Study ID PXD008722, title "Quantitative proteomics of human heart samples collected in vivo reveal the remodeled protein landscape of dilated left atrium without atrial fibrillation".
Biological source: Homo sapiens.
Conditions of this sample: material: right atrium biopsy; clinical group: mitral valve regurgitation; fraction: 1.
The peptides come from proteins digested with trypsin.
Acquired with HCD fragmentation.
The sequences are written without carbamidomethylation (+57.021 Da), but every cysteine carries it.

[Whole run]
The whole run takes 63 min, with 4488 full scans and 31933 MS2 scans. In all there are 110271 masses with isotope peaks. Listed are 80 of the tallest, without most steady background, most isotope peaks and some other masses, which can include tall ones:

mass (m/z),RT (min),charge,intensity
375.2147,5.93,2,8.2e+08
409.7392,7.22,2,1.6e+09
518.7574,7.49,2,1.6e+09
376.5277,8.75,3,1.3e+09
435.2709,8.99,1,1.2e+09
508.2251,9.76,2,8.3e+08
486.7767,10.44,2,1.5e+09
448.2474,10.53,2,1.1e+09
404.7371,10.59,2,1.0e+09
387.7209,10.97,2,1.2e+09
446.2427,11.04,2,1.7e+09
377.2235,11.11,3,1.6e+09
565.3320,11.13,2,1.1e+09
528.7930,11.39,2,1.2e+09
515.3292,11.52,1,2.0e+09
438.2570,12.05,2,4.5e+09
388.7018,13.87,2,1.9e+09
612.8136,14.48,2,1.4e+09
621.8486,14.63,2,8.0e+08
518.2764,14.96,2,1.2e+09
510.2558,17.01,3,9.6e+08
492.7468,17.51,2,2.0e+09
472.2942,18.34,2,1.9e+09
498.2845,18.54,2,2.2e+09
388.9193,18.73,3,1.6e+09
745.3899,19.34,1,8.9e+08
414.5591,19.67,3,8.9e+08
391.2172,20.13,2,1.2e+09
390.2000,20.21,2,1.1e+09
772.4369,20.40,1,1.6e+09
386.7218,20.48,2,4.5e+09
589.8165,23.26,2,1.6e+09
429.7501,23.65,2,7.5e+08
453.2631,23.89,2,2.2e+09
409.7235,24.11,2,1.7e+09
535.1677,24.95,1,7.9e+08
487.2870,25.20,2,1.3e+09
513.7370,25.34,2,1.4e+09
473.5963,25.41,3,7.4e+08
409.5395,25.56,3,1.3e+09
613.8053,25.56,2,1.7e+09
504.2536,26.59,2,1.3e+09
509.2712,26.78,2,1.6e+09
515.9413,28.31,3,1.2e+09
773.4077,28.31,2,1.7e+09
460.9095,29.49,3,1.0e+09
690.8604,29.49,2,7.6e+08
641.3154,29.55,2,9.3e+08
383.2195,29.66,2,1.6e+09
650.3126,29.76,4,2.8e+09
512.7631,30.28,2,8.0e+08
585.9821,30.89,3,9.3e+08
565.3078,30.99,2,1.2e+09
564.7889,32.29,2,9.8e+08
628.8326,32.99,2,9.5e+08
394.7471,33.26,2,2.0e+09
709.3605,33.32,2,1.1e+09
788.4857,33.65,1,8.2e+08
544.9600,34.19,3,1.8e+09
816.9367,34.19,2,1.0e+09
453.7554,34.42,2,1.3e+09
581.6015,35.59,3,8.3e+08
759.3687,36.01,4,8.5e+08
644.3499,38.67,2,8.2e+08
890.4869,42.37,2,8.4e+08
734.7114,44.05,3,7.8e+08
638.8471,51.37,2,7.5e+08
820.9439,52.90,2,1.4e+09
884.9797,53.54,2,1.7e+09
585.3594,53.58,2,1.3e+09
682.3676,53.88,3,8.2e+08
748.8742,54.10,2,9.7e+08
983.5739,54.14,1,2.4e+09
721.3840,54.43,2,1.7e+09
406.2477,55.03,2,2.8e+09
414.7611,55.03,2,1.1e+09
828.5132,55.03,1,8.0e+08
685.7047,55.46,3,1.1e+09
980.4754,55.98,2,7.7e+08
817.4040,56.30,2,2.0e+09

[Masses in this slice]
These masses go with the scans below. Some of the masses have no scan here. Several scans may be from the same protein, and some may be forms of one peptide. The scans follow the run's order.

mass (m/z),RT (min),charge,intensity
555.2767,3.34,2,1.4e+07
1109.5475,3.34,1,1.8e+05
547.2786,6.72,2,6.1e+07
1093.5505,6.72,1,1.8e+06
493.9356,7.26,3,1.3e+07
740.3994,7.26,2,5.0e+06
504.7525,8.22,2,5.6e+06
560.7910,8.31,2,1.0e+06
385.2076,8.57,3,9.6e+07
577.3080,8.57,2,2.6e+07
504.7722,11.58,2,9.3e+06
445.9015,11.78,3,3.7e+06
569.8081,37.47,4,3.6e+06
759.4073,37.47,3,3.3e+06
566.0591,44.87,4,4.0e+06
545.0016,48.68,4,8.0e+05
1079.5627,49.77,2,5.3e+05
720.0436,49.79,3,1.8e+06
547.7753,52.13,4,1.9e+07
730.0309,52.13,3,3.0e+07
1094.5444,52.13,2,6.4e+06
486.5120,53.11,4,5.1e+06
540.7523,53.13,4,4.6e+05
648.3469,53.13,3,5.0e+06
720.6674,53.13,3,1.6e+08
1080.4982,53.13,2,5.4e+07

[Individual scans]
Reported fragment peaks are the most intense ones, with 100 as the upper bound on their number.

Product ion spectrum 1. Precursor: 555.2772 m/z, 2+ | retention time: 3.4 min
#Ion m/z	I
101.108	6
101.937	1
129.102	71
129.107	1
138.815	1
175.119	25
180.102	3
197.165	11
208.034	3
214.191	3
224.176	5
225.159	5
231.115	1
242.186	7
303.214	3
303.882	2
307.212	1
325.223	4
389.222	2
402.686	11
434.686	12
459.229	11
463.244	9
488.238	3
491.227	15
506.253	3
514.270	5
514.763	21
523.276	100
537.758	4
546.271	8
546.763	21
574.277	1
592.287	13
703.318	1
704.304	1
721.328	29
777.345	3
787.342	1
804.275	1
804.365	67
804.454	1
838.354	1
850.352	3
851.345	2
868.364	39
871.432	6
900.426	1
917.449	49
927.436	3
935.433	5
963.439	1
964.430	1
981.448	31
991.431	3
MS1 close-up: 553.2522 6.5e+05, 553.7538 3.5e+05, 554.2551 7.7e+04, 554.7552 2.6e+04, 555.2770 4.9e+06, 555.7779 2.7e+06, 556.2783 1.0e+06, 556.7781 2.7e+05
Proposed peptides:
#1 KLM[+15.9949]EECKR | 0.99
Source protein: Vesicle-associated membrane protein-associated protein A (VAPA, Q9P0L0)
Annotation: 101.108 (a1+), 175.119 (y1+), 214.191 (a2+), 224.176 (b2-H2O+), 225.159 (b2-NH3+), 242.186 (b2+), 303.214 (y2+), 325.223 (b3-CH4SO+), 389.222 (b3+), 402.686 (y6-CH4SO++), 434.686 (y6++), 459.229 (y7-CH4SO++), 463.244 (y3+), 491.227 (y7++), 523.276 (precursor-CH4SO++), 546.271 (precursor-H2O++), 546.763 (precursor-NH3++), 574.277 (y4-H2O+), 592.287 (y4+), 703.318 (y5-H2O+), 704.304 (y5-NH3+), 721.328 (y5+), 804.365 (y6-CH4SO+), 850.352 (y6-H2O+), 851.345 (y6-NH3+), 868.364 (y6+), 871.432 (b7-CH4SO+), 917.449 (y7-CH4SO+), 935.433 (b7+), 963.439 (y7-H2O+), 964.430 (y7-NH3+), 981.448 (y7+)

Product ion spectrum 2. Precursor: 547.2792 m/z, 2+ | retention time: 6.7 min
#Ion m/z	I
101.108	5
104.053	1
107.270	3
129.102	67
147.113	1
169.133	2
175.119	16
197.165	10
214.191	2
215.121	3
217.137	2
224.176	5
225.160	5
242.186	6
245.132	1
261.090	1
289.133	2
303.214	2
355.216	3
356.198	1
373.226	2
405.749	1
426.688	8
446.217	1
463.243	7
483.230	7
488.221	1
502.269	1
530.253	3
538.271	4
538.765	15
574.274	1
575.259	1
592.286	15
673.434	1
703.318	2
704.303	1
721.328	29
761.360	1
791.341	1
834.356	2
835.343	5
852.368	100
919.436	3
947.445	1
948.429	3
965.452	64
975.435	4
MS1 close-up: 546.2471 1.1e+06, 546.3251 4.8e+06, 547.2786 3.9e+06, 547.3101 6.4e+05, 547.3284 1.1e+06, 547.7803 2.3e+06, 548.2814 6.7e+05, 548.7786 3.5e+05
Against scan 1, this peptide measures about 16.00 Da lighter. The peaks in common include that scan's b2+, y1+, y2+, y3+, y4+ and y5+. Moved by the same mass, divided by the ion's charge: scan 1's b3+ to 373.226, b7+ to 919.436, y6+ to 852.368, y6++ to 426.688, y7+ to 965.452.
Proposed peptides:
#1 KLMEECKR | 0.99
Source protein: Vesicle-associated membrane protein-associated protein A (VAPA, Q9P0L0)
Annotation: 101.108 (a1+), 104.053 (M immonium), 175.119 (y1+), 214.191 (a2+), 217.137 (internal-LM-CO), 224.176 (b2-H2O+), 225.160 (b2-NH3+), 242.186 (b2+), 245.132 (internal-LM), 261.090 (internal-ME), 289.133 (internal-CK), 303.214 (y2+), 355.216 (b3-H2O+), 356.198 (b3-NH3+), 373.226 (b3+), 426.688 (y6++), 446.217 (y3-NH3+), 463.243 (y3+), 483.230 (y7++), 502.269 (b4+), 538.271 (precursor-H2O++), 538.765 (precursor-NH3++), 574.274 (y4-H2O+), 575.259 (y4-NH3+), 592.286 (y4+), 703.318 (y5-H2O+), 704.303 (y5-NH3+), 721.328 (y5+), 791.341 (b6+), 834.356 (y6-H2O+), 835.343 (y6-NH3+), 852.368 (y6+), 919.436 (b7+), 947.445 (y7-H2O+), 948.429 (y7-NH3+), 965.452 (y7+)

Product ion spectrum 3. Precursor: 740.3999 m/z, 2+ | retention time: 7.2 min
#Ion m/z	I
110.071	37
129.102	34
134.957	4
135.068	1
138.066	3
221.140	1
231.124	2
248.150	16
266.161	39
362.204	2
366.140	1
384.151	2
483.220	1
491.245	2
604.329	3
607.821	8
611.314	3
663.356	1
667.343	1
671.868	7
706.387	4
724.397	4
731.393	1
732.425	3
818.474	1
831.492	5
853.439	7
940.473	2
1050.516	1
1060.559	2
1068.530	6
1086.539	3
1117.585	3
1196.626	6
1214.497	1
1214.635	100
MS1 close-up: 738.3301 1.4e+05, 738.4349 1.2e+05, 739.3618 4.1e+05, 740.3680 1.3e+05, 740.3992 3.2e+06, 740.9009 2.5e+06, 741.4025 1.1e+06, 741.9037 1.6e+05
Proposed peptides:
#1 HKPGGGDVKIESQK | 0.99
Source protein: Microtubule-associated protein 4 (MAP4, P27816)
Annotation: 110.071 (H immonium), 129.102 (y1-H2O+), 248.150 (b2-H2O+), 266.161 (b2+), 362.204 (y3+), 384.151 (internal-PGGGD), 483.220 (internal-PGGGDV), 491.245 (y4+), 604.329 (y5+), 607.821 (y12++), 663.356 (y13-NH3++), 667.343 (b13++), 671.868 (y13++), 731.393 (precursor-H2O++), 732.425 (y6+), 831.492 (y7+), 1060.559 (y10+), 1117.585 (y11+), 1196.626 (y12-H2O+), 1214.635 (y12+)

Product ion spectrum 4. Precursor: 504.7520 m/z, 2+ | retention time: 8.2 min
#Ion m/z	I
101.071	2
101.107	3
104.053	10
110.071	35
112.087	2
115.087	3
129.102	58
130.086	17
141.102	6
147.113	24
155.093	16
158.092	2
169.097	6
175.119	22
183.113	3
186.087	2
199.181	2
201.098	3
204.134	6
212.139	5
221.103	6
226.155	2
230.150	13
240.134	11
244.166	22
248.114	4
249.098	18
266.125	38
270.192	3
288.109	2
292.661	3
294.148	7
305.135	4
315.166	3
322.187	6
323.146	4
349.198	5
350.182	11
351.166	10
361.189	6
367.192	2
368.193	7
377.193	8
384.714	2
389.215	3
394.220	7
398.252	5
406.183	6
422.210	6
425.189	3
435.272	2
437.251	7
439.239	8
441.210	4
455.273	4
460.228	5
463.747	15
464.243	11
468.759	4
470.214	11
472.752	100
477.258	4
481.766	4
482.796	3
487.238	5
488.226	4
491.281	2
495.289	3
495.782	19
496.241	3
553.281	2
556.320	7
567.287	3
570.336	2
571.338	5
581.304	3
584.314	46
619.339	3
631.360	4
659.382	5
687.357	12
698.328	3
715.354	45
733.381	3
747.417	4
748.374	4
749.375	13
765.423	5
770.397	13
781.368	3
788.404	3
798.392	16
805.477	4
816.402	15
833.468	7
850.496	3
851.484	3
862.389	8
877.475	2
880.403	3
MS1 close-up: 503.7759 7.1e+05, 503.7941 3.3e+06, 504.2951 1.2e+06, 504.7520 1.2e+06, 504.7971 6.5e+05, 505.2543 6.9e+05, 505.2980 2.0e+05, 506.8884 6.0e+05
Proposed peptides:
#1 RLQGEMM[+15.9949]K | 0.99
Source protein: Vesicle-associated membrane protein-associated protein A (VAPA, Q9P0L0)
Annotation: 101.071 (Q immonium), 101.107 (K immonium), 104.053 (M immonium), 112.087 (R-NH3 immonium), 129.102 (y1-H2O+), 130.086 (y1-NH3+), 147.113 (y1+), 230.150 (y2-CH4SO+), 270.192 (b2+), 292.661 (b5++), 294.148 (y2+), 361.189 (y3-CH4SO+), 398.252 (b3+), 425.189 (y3+), 455.273 (b4+), 472.752 (precursor-CH4SO++), 496.241 (precursor-NH3++), 556.320 (a5+), 567.287 (b5-NH3+), 584.314 (b5+), 687.357 (a6+), 698.328 (b6-NH3+), 715.354 (b6+), 798.392 (b7-CH4SO+), 862.389 (b7+)

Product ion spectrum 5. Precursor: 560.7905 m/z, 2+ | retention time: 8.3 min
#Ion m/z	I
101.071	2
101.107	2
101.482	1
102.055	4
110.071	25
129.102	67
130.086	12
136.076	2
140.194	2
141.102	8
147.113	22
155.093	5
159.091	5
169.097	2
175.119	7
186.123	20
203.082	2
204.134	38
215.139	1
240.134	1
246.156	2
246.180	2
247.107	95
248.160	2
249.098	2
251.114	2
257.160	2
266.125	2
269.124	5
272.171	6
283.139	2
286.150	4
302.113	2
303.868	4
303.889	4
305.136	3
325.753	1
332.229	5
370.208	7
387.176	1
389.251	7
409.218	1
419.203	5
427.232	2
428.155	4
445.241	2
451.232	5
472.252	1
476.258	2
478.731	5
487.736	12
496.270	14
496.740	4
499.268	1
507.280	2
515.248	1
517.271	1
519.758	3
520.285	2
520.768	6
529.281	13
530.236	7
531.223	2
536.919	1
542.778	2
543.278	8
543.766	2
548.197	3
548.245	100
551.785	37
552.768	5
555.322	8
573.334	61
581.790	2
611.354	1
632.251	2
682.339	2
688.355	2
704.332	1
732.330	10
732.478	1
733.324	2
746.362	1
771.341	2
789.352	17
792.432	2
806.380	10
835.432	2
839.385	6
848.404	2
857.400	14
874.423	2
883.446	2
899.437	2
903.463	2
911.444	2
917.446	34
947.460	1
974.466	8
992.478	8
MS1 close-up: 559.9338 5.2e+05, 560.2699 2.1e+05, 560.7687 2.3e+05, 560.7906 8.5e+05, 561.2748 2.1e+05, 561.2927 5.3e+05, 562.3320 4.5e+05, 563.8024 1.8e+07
Proposed peptides:
#1 ERFDPSGKGK | 0.99
Source protein: Tubulin polymerization-promoting protein (TPPP, O94811)
Annotation: 101.107 (K immonium), 102.055 (a1+), 129.102 (y1-H2O+), 130.086 (y1-NH3+), 147.113 (y1+), 186.123 (y2-H2O+), 204.134 (y2+), 269.124 (b2-NH3+), 286.150 (b2+), 332.229 (y3+), 370.208 (internal-PSGK), 389.251 (y4+), 419.203 (internal-RFD), 427.232 (internal-PSGKG), 478.731 (b9-H2O++), 487.736 (b9++), 496.270 (y9++), 530.236 (b4-H2O+), 531.223 (b4-NH3+), 548.245 (b4+), 551.785 (precursor-H2O++), 555.322 (y6-H2O+), 573.334 (y6+), 688.355 (y7+), 704.332 (a6+), 732.330 (b6+), 771.341 (b7-H2O+), 789.352 (b7+), 835.432 (y8+), 899.437 (b8-H2O+), 917.446 (b8+), 974.466 (b9+)

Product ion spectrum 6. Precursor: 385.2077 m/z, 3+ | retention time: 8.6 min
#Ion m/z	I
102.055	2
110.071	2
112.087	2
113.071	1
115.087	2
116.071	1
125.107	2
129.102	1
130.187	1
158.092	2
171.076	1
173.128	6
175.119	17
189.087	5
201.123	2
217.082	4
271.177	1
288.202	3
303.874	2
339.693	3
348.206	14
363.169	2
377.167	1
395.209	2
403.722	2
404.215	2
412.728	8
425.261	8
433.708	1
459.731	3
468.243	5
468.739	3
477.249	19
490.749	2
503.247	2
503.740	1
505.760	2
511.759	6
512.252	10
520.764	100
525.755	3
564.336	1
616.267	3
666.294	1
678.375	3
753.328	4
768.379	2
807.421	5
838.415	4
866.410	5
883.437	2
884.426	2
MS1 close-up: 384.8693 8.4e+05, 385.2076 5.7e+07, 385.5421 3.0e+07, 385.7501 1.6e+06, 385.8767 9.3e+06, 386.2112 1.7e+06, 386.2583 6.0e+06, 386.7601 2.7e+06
Proposed peptides:
#1 LSEENRHLR | 0.99
Source protein: Vesicle-associated membrane protein-associated protein A (VAPA, Q9P0L0)
Annotation: 102.055 (E immonium), 110.071 (H immonium), 112.087 (R-NH3 immonium), 158.092 (y1-NH3+), 173.128 (a2+), 175.119 (y1+), 189.087 (internal-SE-CO), 201.123 (b2+), 217.082 (internal-SE), 271.177 (y2-NH3+), 288.202 (y2+), 339.693 (y5-NH3++), 348.206 (y5++), 403.722 (y6-H2O++), 404.215 (y6-NH3++), 412.728 (y6++), 425.261 (y3+), 433.708 (b7++), 468.243 (y7-H2O++), 468.739 (y7-NH3++), 477.249 (y7++), 511.759 (y8-H2O++), 512.252 (y8-NH3++), 520.764 (y8++), 564.336 (y4-NH3+), 678.375 (y5-NH3+), 807.421 (y6-NH3+), 838.415 (a7+), 866.410 (b7+)

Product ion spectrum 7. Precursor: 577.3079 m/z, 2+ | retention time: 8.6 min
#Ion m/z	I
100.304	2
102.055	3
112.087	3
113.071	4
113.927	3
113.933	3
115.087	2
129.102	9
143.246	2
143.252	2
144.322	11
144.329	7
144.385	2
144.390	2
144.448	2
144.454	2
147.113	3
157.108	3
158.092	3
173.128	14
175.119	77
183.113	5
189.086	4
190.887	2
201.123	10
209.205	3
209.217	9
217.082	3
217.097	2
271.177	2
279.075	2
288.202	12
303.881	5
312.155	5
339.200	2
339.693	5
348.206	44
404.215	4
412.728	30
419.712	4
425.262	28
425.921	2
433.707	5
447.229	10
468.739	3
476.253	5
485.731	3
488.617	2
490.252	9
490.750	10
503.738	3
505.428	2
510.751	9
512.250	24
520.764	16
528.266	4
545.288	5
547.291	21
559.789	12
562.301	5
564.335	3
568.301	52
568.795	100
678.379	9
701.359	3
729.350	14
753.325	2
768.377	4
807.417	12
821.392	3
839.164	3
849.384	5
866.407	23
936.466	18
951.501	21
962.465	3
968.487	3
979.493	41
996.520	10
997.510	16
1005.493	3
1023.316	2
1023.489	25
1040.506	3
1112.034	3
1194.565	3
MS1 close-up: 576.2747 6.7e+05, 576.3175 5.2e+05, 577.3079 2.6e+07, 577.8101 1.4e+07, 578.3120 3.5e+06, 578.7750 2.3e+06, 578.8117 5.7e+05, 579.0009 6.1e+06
Same neutral mass as scan 6, at another charge and at about the same time. The peaks in common include scan 6's b7+, b7++, y1+, y2+, y3+, y5++, y6++ and y8++.
Proposed peptides:
#1 LSEENRHLR | 0.99
Source protein: Vesicle-associated membrane protein-associated protein A (VAPA, Q9P0L0)
Annotation: 102.055 (E immonium), 112.087 (R-NH3 immonium), 157.108 (y1-H2O+), 158.092 (y1-NH3+), 173.128 (a2+), 175.119 (y1+), 183.113 (b2-H2O+), 189.086 (internal-SE-CO), 201.123 (b2+), 217.082 (internal-SE), 271.177 (y2-NH3+), 288.202 (y2+), 312.155 (b3-H2O+), 339.693 (y5-NH3++), 348.206 (y5++), 404.215 (y6-NH3++), 412.728 (y6++), 425.262 (y3+), 433.707 (b7++), 468.739 (y7-NH3++), 490.252 (b8++), 490.750 (b8++ 13C), 512.250 (y8-NH3++), 520.764 (y8++), 564.335 (y4-NH3+), 568.301 (precursor-H2O++), 568.795 (precursor-NH3++), 678.379 (y5-NH3+), 701.359 (a6+), 729.350 (b6+), 807.417 (y6-NH3+), 849.384 (b7-NH3+), 866.407 (b7+), 936.466 (y7-NH3+), 951.501 (a8+), 962.465 (b8-NH3+), 979.493 (b8+), 1023.489 (y8-NH3+)

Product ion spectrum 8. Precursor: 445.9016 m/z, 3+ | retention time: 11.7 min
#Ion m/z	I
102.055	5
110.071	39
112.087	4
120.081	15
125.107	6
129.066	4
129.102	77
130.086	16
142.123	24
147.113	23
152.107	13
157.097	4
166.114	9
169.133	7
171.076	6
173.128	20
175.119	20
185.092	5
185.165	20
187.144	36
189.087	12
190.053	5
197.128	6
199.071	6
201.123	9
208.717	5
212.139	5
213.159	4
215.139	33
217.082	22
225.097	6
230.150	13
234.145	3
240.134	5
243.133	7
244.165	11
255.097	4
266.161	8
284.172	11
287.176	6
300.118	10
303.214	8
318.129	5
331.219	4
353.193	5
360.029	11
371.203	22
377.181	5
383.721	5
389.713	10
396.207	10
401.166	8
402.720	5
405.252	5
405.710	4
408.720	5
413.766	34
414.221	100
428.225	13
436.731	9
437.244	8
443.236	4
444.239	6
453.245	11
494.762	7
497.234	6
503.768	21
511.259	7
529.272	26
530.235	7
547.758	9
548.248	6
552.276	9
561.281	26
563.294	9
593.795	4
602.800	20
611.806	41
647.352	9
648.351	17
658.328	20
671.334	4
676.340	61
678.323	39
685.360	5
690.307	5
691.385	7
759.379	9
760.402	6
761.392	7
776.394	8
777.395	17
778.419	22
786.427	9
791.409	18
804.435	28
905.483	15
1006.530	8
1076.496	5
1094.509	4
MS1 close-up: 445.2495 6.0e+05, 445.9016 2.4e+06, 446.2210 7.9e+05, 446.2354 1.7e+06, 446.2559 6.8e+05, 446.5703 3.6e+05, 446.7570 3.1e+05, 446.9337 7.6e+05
Proposed peptides:
#1 LTDTTKFTGSHK | 0.99
Source protein: Tubulin polymerization-promoting protein (TPPP, O94811)
Annotation: 110.071 (H immonium), 120.081 (F immonium), 129.102 (y1-H2O+), 130.086 (y1-NH3+), 147.113 (y1+), 187.144 (a2+), 197.128 (b2-H2O+), 215.139 (b2+), 266.161 (y2-H2O+), 284.172 (y2+), 300.118 (internal-TDT-H2O), 318.129 (internal-TDT), 353.193 (y3-H2O+), 371.203 (y3+), 402.720 (y7++), 428.225 (y4+), 444.239 (y8-H2O++), 453.245 (y8++), 494.762 (y9-H2O++), 503.768 (y9++), 511.259 (y5-H2O+), 529.272 (y5+), 552.276 (y10-H2O++), 561.281 (y10++), 602.800 (y11-H2O++), 611.806 (y11++), 658.328 (y6-H2O+), 676.340 (y6+), 786.427 (y7-H2O+), 804.435 (y7+), 905.483 (y8+), 1006.530 (y9+)

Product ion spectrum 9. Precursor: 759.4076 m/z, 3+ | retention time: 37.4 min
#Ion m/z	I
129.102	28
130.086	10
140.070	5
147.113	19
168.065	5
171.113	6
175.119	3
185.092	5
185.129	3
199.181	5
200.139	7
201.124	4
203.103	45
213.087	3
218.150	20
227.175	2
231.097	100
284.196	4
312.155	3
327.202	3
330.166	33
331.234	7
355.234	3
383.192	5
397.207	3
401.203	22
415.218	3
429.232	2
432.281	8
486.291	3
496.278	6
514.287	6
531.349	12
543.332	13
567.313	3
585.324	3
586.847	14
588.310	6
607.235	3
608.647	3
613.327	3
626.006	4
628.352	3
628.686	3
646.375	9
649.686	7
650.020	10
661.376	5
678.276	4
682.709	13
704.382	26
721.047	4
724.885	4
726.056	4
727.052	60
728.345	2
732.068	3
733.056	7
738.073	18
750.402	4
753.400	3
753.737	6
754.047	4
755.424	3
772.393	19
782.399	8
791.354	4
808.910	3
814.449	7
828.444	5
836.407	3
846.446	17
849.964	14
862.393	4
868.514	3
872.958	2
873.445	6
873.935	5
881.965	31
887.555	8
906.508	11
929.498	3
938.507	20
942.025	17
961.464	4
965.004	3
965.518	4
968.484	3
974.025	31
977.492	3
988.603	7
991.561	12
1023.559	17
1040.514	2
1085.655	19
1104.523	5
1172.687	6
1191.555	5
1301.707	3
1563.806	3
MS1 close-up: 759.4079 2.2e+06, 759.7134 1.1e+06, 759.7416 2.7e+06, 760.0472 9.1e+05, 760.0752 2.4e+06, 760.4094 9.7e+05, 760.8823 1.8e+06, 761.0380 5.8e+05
Proposed peptides:
#1 TEVALAKDM[+15.9949]ESPTKLDVTLAK | 0.99
Source protein: Microtubule-associated protein 4 (MAP4, P27816)
Annotation: 129.102 (y1-H2O+), 130.086 (y1-NH3+), 147.113 (y1+), 171.113 (internal-VA), 185.092 (internal-SP), 185.129 (internal-AL), 200.139 (y2-H2O+), 201.124 (y2-NH3+), 203.103 (a2+), 213.087 (b2-H2O+), 218.150 (y2+), 231.097 (b2+), 284.196 (internal-VAL), 312.155 (b3-H2O+), 327.202 (internal-PTK), 330.166 (b3+), 331.234 (y3+), 355.234 (internal-VALA), 383.192 (b4-H2O+), 401.203 (b4+), 429.232 (internal-LDVT), 432.281 (y4+), 486.291 (y9-NH3++), 496.278 (b5-H2O+), 514.287 (b5+), 531.349 (y5+), 543.332 (y10++), 567.313 (b6-H2O+), 585.324 (b6+), 586.847 (y11++), 646.375 (y6+), 649.686 (y18+++), 650.020 (y18+++ 13C), 682.709 (y19+++), 724.885 (y13++), 738.073 (precursor-CH4SO+++), 750.402 (y14-CH4SO++), 753.400 (precursor-H2O+++), 753.737 (precursor-NH3+++), 782.399 (y14++), 814.449 (y15-CH4SO++), 828.444 (b8+), 846.446 (y15++), 849.964 (y16-CH4SO++), 872.958 (y16-H2O++), 881.965 (y16++), 887.555 (y8+), 906.508 (y17-CH4SO++), 929.498 (y17-H2O++), 938.507 (y17++), 942.025 (y18-CH4SO++), 965.518 (y18-NH3++), 974.025 (y18++), 988.603 (y9+), 991.561 (y19-CH4SO++), 1023.559 (y19++), 1085.655 (y10+), 1104.523 (b10+), 1172.687 (y11+), 1191.555 (b11+)

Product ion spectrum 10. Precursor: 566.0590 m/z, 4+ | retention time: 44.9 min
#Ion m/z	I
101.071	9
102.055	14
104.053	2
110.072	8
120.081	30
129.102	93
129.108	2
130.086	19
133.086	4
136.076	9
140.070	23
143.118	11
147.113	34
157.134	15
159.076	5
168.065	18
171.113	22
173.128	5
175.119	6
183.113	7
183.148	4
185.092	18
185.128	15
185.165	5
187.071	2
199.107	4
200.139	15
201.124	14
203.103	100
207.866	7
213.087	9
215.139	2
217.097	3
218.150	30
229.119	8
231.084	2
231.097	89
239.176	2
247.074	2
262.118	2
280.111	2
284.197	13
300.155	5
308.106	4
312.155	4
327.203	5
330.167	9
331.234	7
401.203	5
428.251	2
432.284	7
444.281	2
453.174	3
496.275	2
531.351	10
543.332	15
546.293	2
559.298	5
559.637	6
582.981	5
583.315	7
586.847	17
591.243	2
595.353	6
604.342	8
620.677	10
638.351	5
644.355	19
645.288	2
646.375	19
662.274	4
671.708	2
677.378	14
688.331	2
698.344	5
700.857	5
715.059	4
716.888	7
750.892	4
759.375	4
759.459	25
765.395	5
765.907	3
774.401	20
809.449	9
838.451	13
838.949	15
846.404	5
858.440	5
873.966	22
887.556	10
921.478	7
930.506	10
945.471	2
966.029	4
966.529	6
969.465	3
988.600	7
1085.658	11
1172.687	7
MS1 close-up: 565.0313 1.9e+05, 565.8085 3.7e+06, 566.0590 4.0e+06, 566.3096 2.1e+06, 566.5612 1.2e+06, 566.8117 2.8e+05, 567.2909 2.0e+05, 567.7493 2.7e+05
Proposed peptides:
#1 TEVALAKDMESPTKLDVTLAK as its M+1 isotope | 0.99
Source protein: Microtubule-associated protein 4 (MAP4, P27816)
Annotation: 102.055 (E immonium), 104.053 (M immonium), 129.102 (y1-H2O+), 130.086 (y1-NH3+), 143.118 (internal-VA-CO), 147.113 (y1+), 157.134 (internal-AL-CO), 171.113 (internal-VA), 185.092 (internal-SP), 185.128 (internal-AL), 199.107 (internal-PT), 200.139 (y2-H2O+), 201.124 (y2-NH3+), 203.103 (a2+), 213.087 (b2-H2O+), 215.139 (internal-TL), 218.150 (y2+), 229.119 (internal-EV), 231.097 (b2+), 247.074 (internal-DM), 284.197 (internal-VAL), 300.155 (internal-EVA), 312.155 (b3-H2O+), 327.203 (internal-PTK), 330.167 (b3+), 331.234 (y3+), 401.203 (b4+), 428.251 (internal-LAKD), 432.284 (y4+), 444.281 (y8++), 496.275 (b5-H2O+), 531.351 (y5+), 543.332 (y10++), 559.298 (y15+++), 559.637 (y15+++ 13C), 582.981 (y16+++), 583.315 (y16+++ 13C), 586.847 (y11++), 620.677 (y17+++), 644.355 (y18+++), 646.375 (y6+), 677.378 (y19+++), 716.888 (y13++), 759.459 (y7+), 765.395 (y14-H2O++), 774.401 (y14++), 838.451 (y15++), 838.949 (y15++ 13C), 873.966 (y16++), 887.556 (y8+), 930.506 (y17++), 966.029 (y18++), 966.529 (y18++ 13C), 988.600 (y9+), 1085.658 (y10+), 1172.687 (y11+)

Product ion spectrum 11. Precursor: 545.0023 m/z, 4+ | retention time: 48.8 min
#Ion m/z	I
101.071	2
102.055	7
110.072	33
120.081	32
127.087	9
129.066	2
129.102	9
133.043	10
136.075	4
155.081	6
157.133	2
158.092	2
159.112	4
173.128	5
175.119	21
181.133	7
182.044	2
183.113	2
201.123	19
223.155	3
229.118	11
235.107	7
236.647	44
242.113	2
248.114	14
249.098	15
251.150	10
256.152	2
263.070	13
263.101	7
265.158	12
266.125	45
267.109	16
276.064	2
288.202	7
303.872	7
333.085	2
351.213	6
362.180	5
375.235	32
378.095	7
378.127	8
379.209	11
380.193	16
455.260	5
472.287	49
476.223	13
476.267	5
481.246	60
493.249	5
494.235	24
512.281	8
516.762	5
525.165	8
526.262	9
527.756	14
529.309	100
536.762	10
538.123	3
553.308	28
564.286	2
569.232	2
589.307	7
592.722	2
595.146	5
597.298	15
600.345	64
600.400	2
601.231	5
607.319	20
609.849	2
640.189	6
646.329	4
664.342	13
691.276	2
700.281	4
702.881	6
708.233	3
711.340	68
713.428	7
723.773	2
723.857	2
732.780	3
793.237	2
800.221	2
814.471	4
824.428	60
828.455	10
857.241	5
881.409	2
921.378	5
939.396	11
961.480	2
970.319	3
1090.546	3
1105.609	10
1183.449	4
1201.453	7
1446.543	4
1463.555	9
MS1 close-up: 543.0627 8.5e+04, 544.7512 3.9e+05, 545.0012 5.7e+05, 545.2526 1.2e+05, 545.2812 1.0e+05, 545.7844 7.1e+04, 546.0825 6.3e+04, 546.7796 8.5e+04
Proposed peptides:
#1 EHINLGCDM[+15.9949]DFDIAGPSIR as its M+1 isotope | 0.99
Source protein: Non-selective voltage-gated ion channel VDAC1 (VDAC1, P21796)
Annotation: 101.071 (internal-AG-CO), 102.055 (a1+), 110.072 (H immonium), 120.081 (F immonium), 127.087 (internal-GP-CO), 129.066 (internal-AG), 133.043 (C(cam) immonium), 155.081 (internal-GP), 158.092 (y1-NH3+), 173.128 (internal-SI-CO), 175.119 (y1+), 183.113 (internal-SI-H2O), 201.123 (internal-SI), 223.155 (internal-HI-CO), 229.118 (internal-DI), 235.107 (internal-DF-CO), 236.647 (y4++), 242.113 (internal-GPS), 249.098 (b2-H2O+), 251.150 (internal-HI), 256.152 (y5-H2O++), 263.070 (internal-DM[+15.9949]), 263.101 (internal-DF), 265.158 (y5++), 267.109 (b2+), 276.064 (internal-CD), 288.202 (y2+), 333.085 (internal-GCD), 362.180 (b3-H2O+), 375.235 (y3+), 378.095 (internal-DM[+15.9949]D), 378.127 (internal-DFD), 380.193 (b3+), 455.260 (y4-NH3+), 472.287 (y4+), 476.223 (b4-H2O+), 494.235 (b4+), 512.281 (y5-NH3+), 525.165 (internal-DM[+15.9949]DF), 529.309 (y5+), 538.123 (internal-CDM[+15.9949]D), 589.307 (b5-H2O+), 592.722 (b10-NH3++), 600.345 (y6+), 601.231 (b10++), 607.319 (b5+), 646.329 (b6-H2O+), 664.342 (b6+), 713.428 (y7+), 723.773 (b12-NH3++), 828.455 (y8+), 921.378 (b8-H2O+), 939.396 (b8+), 1090.546 (y10+), 1183.449 (b10-H2O+), 1201.453 (b10+), 1463.555 (b12+)

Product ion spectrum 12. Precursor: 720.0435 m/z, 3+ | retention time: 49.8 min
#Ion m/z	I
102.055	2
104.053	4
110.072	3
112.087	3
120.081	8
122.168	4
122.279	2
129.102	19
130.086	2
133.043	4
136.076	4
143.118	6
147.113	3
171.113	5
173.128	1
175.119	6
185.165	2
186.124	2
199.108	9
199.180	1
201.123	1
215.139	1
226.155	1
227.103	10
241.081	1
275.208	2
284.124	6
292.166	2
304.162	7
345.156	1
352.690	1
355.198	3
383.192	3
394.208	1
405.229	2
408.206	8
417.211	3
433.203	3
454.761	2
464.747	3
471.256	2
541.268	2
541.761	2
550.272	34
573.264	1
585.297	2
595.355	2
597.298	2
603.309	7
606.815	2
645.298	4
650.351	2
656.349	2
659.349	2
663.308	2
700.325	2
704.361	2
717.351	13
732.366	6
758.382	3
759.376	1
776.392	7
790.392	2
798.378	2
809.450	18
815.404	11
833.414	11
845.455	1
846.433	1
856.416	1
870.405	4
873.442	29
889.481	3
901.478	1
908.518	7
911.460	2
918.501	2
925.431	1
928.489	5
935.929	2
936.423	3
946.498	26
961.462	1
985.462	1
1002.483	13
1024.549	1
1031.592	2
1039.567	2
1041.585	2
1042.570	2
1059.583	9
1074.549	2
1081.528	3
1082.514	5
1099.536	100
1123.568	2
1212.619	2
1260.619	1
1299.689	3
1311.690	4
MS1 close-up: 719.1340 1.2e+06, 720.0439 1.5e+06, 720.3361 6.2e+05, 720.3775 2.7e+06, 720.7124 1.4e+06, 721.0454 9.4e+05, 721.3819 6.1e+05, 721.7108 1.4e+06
Proposed peptides:
#1 AVGKDNFTLIPEGVNGIEER | 0.99
Source protein: Dihydropyrimidinase-related protein 1 (CRMP1, Q14194)
Annotation: 102.055 (E immonium), 112.087 (R-NH3 immonium), 120.081 (F immonium), 143.118 (a2+), 171.113 (b2+), 175.119 (y1+), 186.124 (internal-GK), 199.108 (internal-PE-CO), 215.139 (internal-TL), 227.103 (internal-PE), 284.124 (internal-PEG), 304.162 (y2+), 383.192 (internal-PEGV), 408.206 (b8-H2O++), 417.211 (b8++), 433.203 (y3+), 464.747 (b9-H2O++), 471.256 (b5+), 541.268 (y10-H2O++), 541.761 (y10-NH3++), 550.272 (y10++), 585.297 (b6+), 603.309 (y5+), 606.815 (y11++), 700.325 (y6-NH3+), 717.351 (y6+), 732.366 (b7+), 815.404 (b8-H2O+), 833.414 (b8+), 856.416 (y8-NH3+), 873.442 (y8+), 918.501 (a9+), 928.489 (b9-H2O+), 946.498 (b9+), 985.462 (y9-NH3+), 1002.483 (y9+), 1031.592 (a10+), 1059.583 (b10+), 1081.528 (y10-H2O+), 1082.514 (y10-NH3+), 1099.536 (y10+), 1212.619 (y11+)

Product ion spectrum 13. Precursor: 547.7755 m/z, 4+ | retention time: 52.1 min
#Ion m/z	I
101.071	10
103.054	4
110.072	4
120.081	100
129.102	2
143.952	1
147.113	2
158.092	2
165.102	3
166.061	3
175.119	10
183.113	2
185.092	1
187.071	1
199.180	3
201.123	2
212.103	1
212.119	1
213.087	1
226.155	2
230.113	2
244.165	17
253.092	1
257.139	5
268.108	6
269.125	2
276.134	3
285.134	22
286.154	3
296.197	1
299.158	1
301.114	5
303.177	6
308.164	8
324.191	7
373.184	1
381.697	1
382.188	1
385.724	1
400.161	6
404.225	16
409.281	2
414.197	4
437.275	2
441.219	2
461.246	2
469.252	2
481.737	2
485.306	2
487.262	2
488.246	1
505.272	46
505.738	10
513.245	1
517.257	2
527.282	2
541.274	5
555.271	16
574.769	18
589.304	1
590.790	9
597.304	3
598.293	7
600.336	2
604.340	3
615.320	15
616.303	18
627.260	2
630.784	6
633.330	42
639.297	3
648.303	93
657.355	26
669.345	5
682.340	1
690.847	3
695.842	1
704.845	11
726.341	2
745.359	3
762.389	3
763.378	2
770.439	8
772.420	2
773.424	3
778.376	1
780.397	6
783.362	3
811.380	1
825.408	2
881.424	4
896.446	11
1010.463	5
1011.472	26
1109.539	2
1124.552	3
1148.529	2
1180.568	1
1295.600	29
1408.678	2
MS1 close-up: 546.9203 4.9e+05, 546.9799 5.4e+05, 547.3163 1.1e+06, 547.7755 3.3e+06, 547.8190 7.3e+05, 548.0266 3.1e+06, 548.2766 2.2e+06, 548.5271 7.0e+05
Proposed peptides:
#1 FHDLRPDEVADLFQTTQR | 0.99
Source protein: Bis(5'-adenosyl)-triphosphatase (FHIT, P49789)
Annotation: 101.071 (Q immonium), 110.072 (H immonium), 120.081 (F immonium), 158.092 (y1-NH3+), 175.119 (y1+), 185.092 (internal-PD-CO), 187.071 (internal-AD), 212.103 (internal-QT-H2O), 213.087 (internal-PD), 230.113 (internal-QT), 253.092 (internal-HD), 257.139 (a2+), 276.134 (internal-FQ), 285.134 (b2+), 286.154 (y2-NH3+), 303.177 (y2+), 308.164 (y5-H2O++), 381.697 (y6-H2O++), 382.188 (y6-NH3++), 400.161 (b3+), 404.225 (y3+), 441.219 (b7++), 487.262 (y4-H2O+), 488.246 (y4-NH3+), 505.272 (y4+), 505.738 (b8++), 513.245 (b4+), 555.271 (b9++), 590.790 (b10++), 615.320 (y5-H2O+), 616.303 (y5-NH3+), 627.260 (internal-PDEVAD), 633.330 (y5+), 639.297 (b11-H2O++), 648.303 (b11++), 669.345 (b5+), 695.842 (b12-H2O++), 704.845 (b12++), 762.389 (y6-H2O+), 763.378 (y6-NH3+), 778.376 (b13++), 780.397 (y6+), 881.424 (b7+), 1010.463 (b8+), 1109.539 (b9+), 1180.568 (b10+), 1295.600 (b11+), 1408.678 (b12+)

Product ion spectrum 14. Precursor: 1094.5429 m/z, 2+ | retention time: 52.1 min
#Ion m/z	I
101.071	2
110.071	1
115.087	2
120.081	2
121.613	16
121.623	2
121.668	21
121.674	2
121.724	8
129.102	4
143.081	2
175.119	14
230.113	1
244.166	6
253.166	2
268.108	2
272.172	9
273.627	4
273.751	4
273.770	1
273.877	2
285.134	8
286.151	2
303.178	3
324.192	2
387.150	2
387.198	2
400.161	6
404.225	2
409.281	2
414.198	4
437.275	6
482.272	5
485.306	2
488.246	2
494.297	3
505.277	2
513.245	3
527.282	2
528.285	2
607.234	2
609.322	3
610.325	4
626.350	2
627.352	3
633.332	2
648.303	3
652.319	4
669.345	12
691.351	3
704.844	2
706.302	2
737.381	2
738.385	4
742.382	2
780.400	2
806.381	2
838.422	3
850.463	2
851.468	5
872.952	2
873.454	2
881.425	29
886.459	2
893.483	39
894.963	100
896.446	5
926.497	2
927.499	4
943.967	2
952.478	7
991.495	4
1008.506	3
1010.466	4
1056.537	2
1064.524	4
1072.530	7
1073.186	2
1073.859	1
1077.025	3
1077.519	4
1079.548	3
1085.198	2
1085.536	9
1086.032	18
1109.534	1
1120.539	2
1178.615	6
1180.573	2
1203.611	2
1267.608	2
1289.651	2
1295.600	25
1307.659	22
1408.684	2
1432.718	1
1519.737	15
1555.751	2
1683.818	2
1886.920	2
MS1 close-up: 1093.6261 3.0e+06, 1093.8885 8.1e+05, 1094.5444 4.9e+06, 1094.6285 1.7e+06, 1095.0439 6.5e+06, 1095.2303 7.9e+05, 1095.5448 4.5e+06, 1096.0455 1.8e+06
Same neutral mass as scan 13, in a different charge state and at about the same time. Recurring here: that scan's b12+, b12++, y1+, y2+, y3+, y4+, y5+ and y6+.
Proposed peptides:
#1 FHDLRPDEVADLFQTTQR | 0.99
Source protein: Bis(5'-adenosyl)-triphosphatase (FHIT, P49789)
Annotation: 101.071 (Q immonium), 110.071 (H immonium), 120.081 (F immonium), 175.119 (y1+), 230.113 (internal-QT), 285.134 (b2+), 286.151 (y2-NH3+), 303.178 (y2+), 387.198 (y3-NH3+), 400.161 (b3+), 404.225 (y3+), 482.272 (internal-DLRP), 488.246 (y4-NH3+), 505.277 (y4+), 513.245 (b4+), 633.332 (y5+), 648.303 (b11++), 652.319 (b5-NH3+), 669.345 (b5+), 704.844 (b12++), 780.400 (y6+), 838.422 (y14++), 881.425 (b7+), 886.459 (y15-NH3++), 893.483 (y7+), 894.963 (y15++), 943.967 (y16-NH3++), 952.478 (y16++), 1008.506 (y8+), 1010.466 (b8+), 1079.548 (y9+), 1085.536 (precursor-H2O++), 1086.032 (precursor-NH3++), 1109.534 (b9+), 1178.615 (y10+), 1180.573 (b10+), 1267.608 (a11+), 1289.651 (y11-H2O+), 1295.600 (b11+), 1307.659 (y11+), 1408.684 (b12+), 1519.737 (y13+), 1555.751 (b13+), 1683.818 (b14+), 1886.920 (y16-NH3+)

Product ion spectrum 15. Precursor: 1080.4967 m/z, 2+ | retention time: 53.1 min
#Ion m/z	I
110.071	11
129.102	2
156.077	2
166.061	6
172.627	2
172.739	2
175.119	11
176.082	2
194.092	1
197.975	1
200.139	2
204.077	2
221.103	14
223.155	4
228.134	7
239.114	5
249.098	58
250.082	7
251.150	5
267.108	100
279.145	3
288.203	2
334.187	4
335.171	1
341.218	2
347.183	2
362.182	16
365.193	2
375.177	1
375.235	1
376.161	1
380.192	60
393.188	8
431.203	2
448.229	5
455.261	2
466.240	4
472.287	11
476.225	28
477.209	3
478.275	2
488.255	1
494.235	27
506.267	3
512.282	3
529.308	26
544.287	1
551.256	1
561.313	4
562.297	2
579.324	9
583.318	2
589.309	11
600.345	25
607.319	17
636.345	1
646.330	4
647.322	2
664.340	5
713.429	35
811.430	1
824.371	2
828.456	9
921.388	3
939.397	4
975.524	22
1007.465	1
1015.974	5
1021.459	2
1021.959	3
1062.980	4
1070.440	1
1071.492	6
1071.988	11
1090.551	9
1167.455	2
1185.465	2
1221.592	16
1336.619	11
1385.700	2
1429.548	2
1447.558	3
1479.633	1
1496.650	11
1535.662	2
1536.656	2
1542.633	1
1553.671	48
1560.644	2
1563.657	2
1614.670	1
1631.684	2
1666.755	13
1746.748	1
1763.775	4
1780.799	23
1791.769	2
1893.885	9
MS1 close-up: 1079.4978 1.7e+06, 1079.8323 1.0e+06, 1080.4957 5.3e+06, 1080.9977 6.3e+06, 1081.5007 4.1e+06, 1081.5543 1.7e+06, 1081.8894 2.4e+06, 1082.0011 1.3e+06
Proposed peptides:
#1 EHINLGCDMDFDIAGPSIR | 0.99
Source protein: Non-selective voltage-gated ion channel VDAC1 (VDAC1, P21796)
Annotation: 110.071 (H immonium), 175.119 (y1+), 200.139 (internal-IN-CO), 223.155 (internal-HI-CO), 228.134 (internal-IN), 239.114 (a2+), 249.098 (b2-H2O+), 251.150 (internal-HI), 267.108 (b2+), 288.203 (y2+), 341.218 (internal-INL), 362.182 (b3-H2O+), 365.193 (internal-HIN), 375.235 (y3+), 380.192 (b3+), 455.261 (y4-NH3+), 466.240 (a4+), 472.287 (y4+), 476.225 (b4-H2O+), 477.209 (b4-NH3+), 478.275 (internal-HINL), 494.235 (b4+), 512.282 (y5-NH3+), 529.308 (y5+), 579.324 (a5+), 583.318 (y6-NH3+), 589.309 (b5-H2O+), 600.345 (y6+), 607.319 (b5+), 636.345 (a6+), 646.330 (b6-H2O+), 664.340 (b6+), 713.429 (y7+), 811.430 (y8-NH3+), 824.371 (b7+), 828.456 (y8+), 921.388 (b8-H2O+), 939.397 (b8+), 975.524 (y9+), 1007.465 (y18-NH3++), 1015.974 (y18++), 1070.440 (b9+), 1071.492 (precursor-H2O++), 1071.988 (precursor-NH3++), 1090.551 (y10+), 1167.455 (b10-H2O+), 1185.465 (b10+), 1221.592 (y11+), 1336.619 (y12+), 1429.548 (b12-H2O+), 1447.558 (b12+), 1479.633 (y13-NH3+), 1496.650 (y13+), 1535.662 (y14-H2O+), 1536.656 (y14-NH3+), 1542.633 (b13-H2O+), 1553.671 (y14+), 1560.644 (b13+), 1631.684 (b14+), 1666.755 (y15+), 1763.775 (y16-NH3+), 1780.799 (y16+), 1893.885 (y17+)

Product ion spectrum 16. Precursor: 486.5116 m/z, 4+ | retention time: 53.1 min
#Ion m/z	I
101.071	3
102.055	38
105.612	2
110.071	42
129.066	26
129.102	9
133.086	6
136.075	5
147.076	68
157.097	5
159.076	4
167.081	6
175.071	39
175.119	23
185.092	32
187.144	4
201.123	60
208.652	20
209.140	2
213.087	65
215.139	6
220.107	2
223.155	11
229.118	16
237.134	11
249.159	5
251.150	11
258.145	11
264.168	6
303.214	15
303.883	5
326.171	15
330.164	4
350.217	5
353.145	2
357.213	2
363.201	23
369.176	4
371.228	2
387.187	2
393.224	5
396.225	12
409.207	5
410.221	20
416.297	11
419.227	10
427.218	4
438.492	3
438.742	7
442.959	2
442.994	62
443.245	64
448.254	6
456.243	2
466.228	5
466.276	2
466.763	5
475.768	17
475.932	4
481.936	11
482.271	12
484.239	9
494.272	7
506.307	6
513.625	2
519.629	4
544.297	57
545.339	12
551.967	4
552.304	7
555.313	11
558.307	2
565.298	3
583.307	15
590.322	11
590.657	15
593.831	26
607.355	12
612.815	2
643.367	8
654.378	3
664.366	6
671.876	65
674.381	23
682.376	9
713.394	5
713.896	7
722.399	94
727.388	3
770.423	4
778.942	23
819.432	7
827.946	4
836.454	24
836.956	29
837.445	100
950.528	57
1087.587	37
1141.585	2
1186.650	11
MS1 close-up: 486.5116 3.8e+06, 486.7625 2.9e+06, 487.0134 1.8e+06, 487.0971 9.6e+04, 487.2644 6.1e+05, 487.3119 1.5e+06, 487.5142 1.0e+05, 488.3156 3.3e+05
Proposed peptides:
#1 SSPDLTGVVHIYEELKR | 0.99
Source protein: TOM1-like protein 2 (TOM1L2, Q6ZVM7)
Annotation: 102.055 (E immonium), 110.071 (H immonium), 129.102 (internal-GV-CO), 136.075 (Y immonium), 147.076 (a2+), 157.097 (internal-GV), 159.076 (internal-TG), 167.081 (internal-SP-H2O), 175.071 (b2+), 175.119 (y1+), 185.092 (internal-SP), 187.144 (internal-LT-CO), 201.123 (internal-DL-CO), 208.652 (y3++), 209.140 (internal-VH-CO), 213.087 (internal-PD), 215.139 (internal-LT), 223.155 (internal-HI-CO), 229.118 (internal-DL), 237.134 (internal-VH), 251.150 (internal-HI), 258.145 (internal-TGV), 264.168 (y4-H2O++), 303.214 (y2+), 326.171 (internal-PDL), 330.164 (internal-DLT), 350.217 (internal-VHI), 357.213 (internal-TGVV), 363.201 (y8+++), 371.228 (internal-ELK), 387.187 (internal-DLTG), 393.224 (internal-GVVH), 396.225 (y9+++), 410.221 (y6-H2O++), 416.297 (y3+), 419.227 (y6++), 427.218 (internal-PDLT), 442.994 (y15++++), 443.245 (y15++++ 13C), 448.254 (y11+++), 466.763 (y7-H2O++), 475.768 (y7++), 481.936 (y12+++), 482.271 (y12+++ 13C), 484.239 (internal-PDLTG), 519.629 (y13+++), 544.297 (y8++), 545.339 (y4+), 583.307 (internal-PDLTGV), 590.322 (y15+++), 590.657 (y15+++ 13C), 593.831 (y9++), 643.367 (y10++), 671.876 (y11++), 674.381 (y5+), 713.394 (y12-H2O++), 713.896 (y12-H2O++ 13C), 722.399 (y12++), 770.423 (y13-NH3++), 778.942 (y13++), 819.432 (y6-H2O+), 827.946 (y14-NH3++), 836.454 (y14++), 836.956 (y14++ 13C), 837.445 (y6+), 950.528 (y7+), 1087.587 (y8+), 1186.650 (y9+)

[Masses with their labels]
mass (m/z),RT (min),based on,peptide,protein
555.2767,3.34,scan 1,KLM[+15.9949]EECKR,VAPA
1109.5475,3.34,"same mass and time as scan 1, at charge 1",KLM[+15.9949]EECKR,VAPA
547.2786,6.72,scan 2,KLMEECKR,VAPA
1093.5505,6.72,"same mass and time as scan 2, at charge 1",KLMEECKR,VAPA
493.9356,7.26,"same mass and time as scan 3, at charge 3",HKPGGGDVKIESQK,MAP4
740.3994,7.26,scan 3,HKPGGGDVKIESQK,MAP4
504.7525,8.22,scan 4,RLQGEMM[+15.9949]K,VAPA
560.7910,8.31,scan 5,ERFDPSGKGK,TPPP
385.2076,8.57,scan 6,LSEENRHLR,VAPA
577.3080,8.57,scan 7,LSEENRHLR,VAPA
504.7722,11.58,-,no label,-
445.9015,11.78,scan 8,LTDTTKFTGSHK,TPPP
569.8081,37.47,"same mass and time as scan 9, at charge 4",TEVALAKDM[+15.9949]ESPTKLDVTLAK,MAP4
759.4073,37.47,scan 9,TEVALAKDM[+15.9949]ESPTKLDVTLAK,MAP4
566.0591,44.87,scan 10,TEVALAKDMESPTKLDVTLAK as its M+1 isotope,MAP4
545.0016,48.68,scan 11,EHINLGCDM[+15.9949]DFDIAGPSIR as its M+1 isotope,VDAC1
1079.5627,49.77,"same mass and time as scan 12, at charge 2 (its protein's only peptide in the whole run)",AVGKDNFTLIPEGVNGIEER,CRMP1 (rests on one peptide)
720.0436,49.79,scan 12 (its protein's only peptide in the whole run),AVGKDNFTLIPEGVNGIEER,CRMP1 (rests on one peptide)
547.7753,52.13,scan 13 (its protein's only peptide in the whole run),FHDLRPDEVADLFQTTQR,FHIT (rests on one peptide)
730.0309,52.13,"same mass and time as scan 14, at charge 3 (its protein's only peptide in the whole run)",FHDLRPDEVADLFQTTQR,FHIT (rests on one peptide)
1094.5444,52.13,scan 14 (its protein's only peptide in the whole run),FHDLRPDEVADLFQTTQR,FHIT (rests on one peptide)
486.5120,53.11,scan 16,SSPDLTGVVHIYEELKR,TOM1L2
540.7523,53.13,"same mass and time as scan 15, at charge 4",EHINLGCDMDFDIAGPSIR,VDAC1
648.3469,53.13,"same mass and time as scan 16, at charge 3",SSPDLTGVVHIYEELKR,TOM1L2
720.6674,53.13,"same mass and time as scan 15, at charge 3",EHINLGCDMDFDIAGPSIR,VDAC1
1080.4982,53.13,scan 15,EHINLGCDMDFDIAGPSIR,VDAC1

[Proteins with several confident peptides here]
- Scans 1, 2, 4, 6 and 7: 3 peptides of Vesicle-associated membrane protein-associated protein A (VAPA, Q9P0L0). These scans cover residues 174-197 of its 249 residues.
- Scans 3, 9 and 10: 2 peptides of Microtubule-associated protein 4 (MAP4, P27816). These scans cover residues 270-290 and 1047-1060 of its 1152 residues.
- Scans 5 and 8: 2 peptides of Tubulin polymerization-promoting protein (TPPP, O94811). These scans cover residues 166-187 of its 219 residues.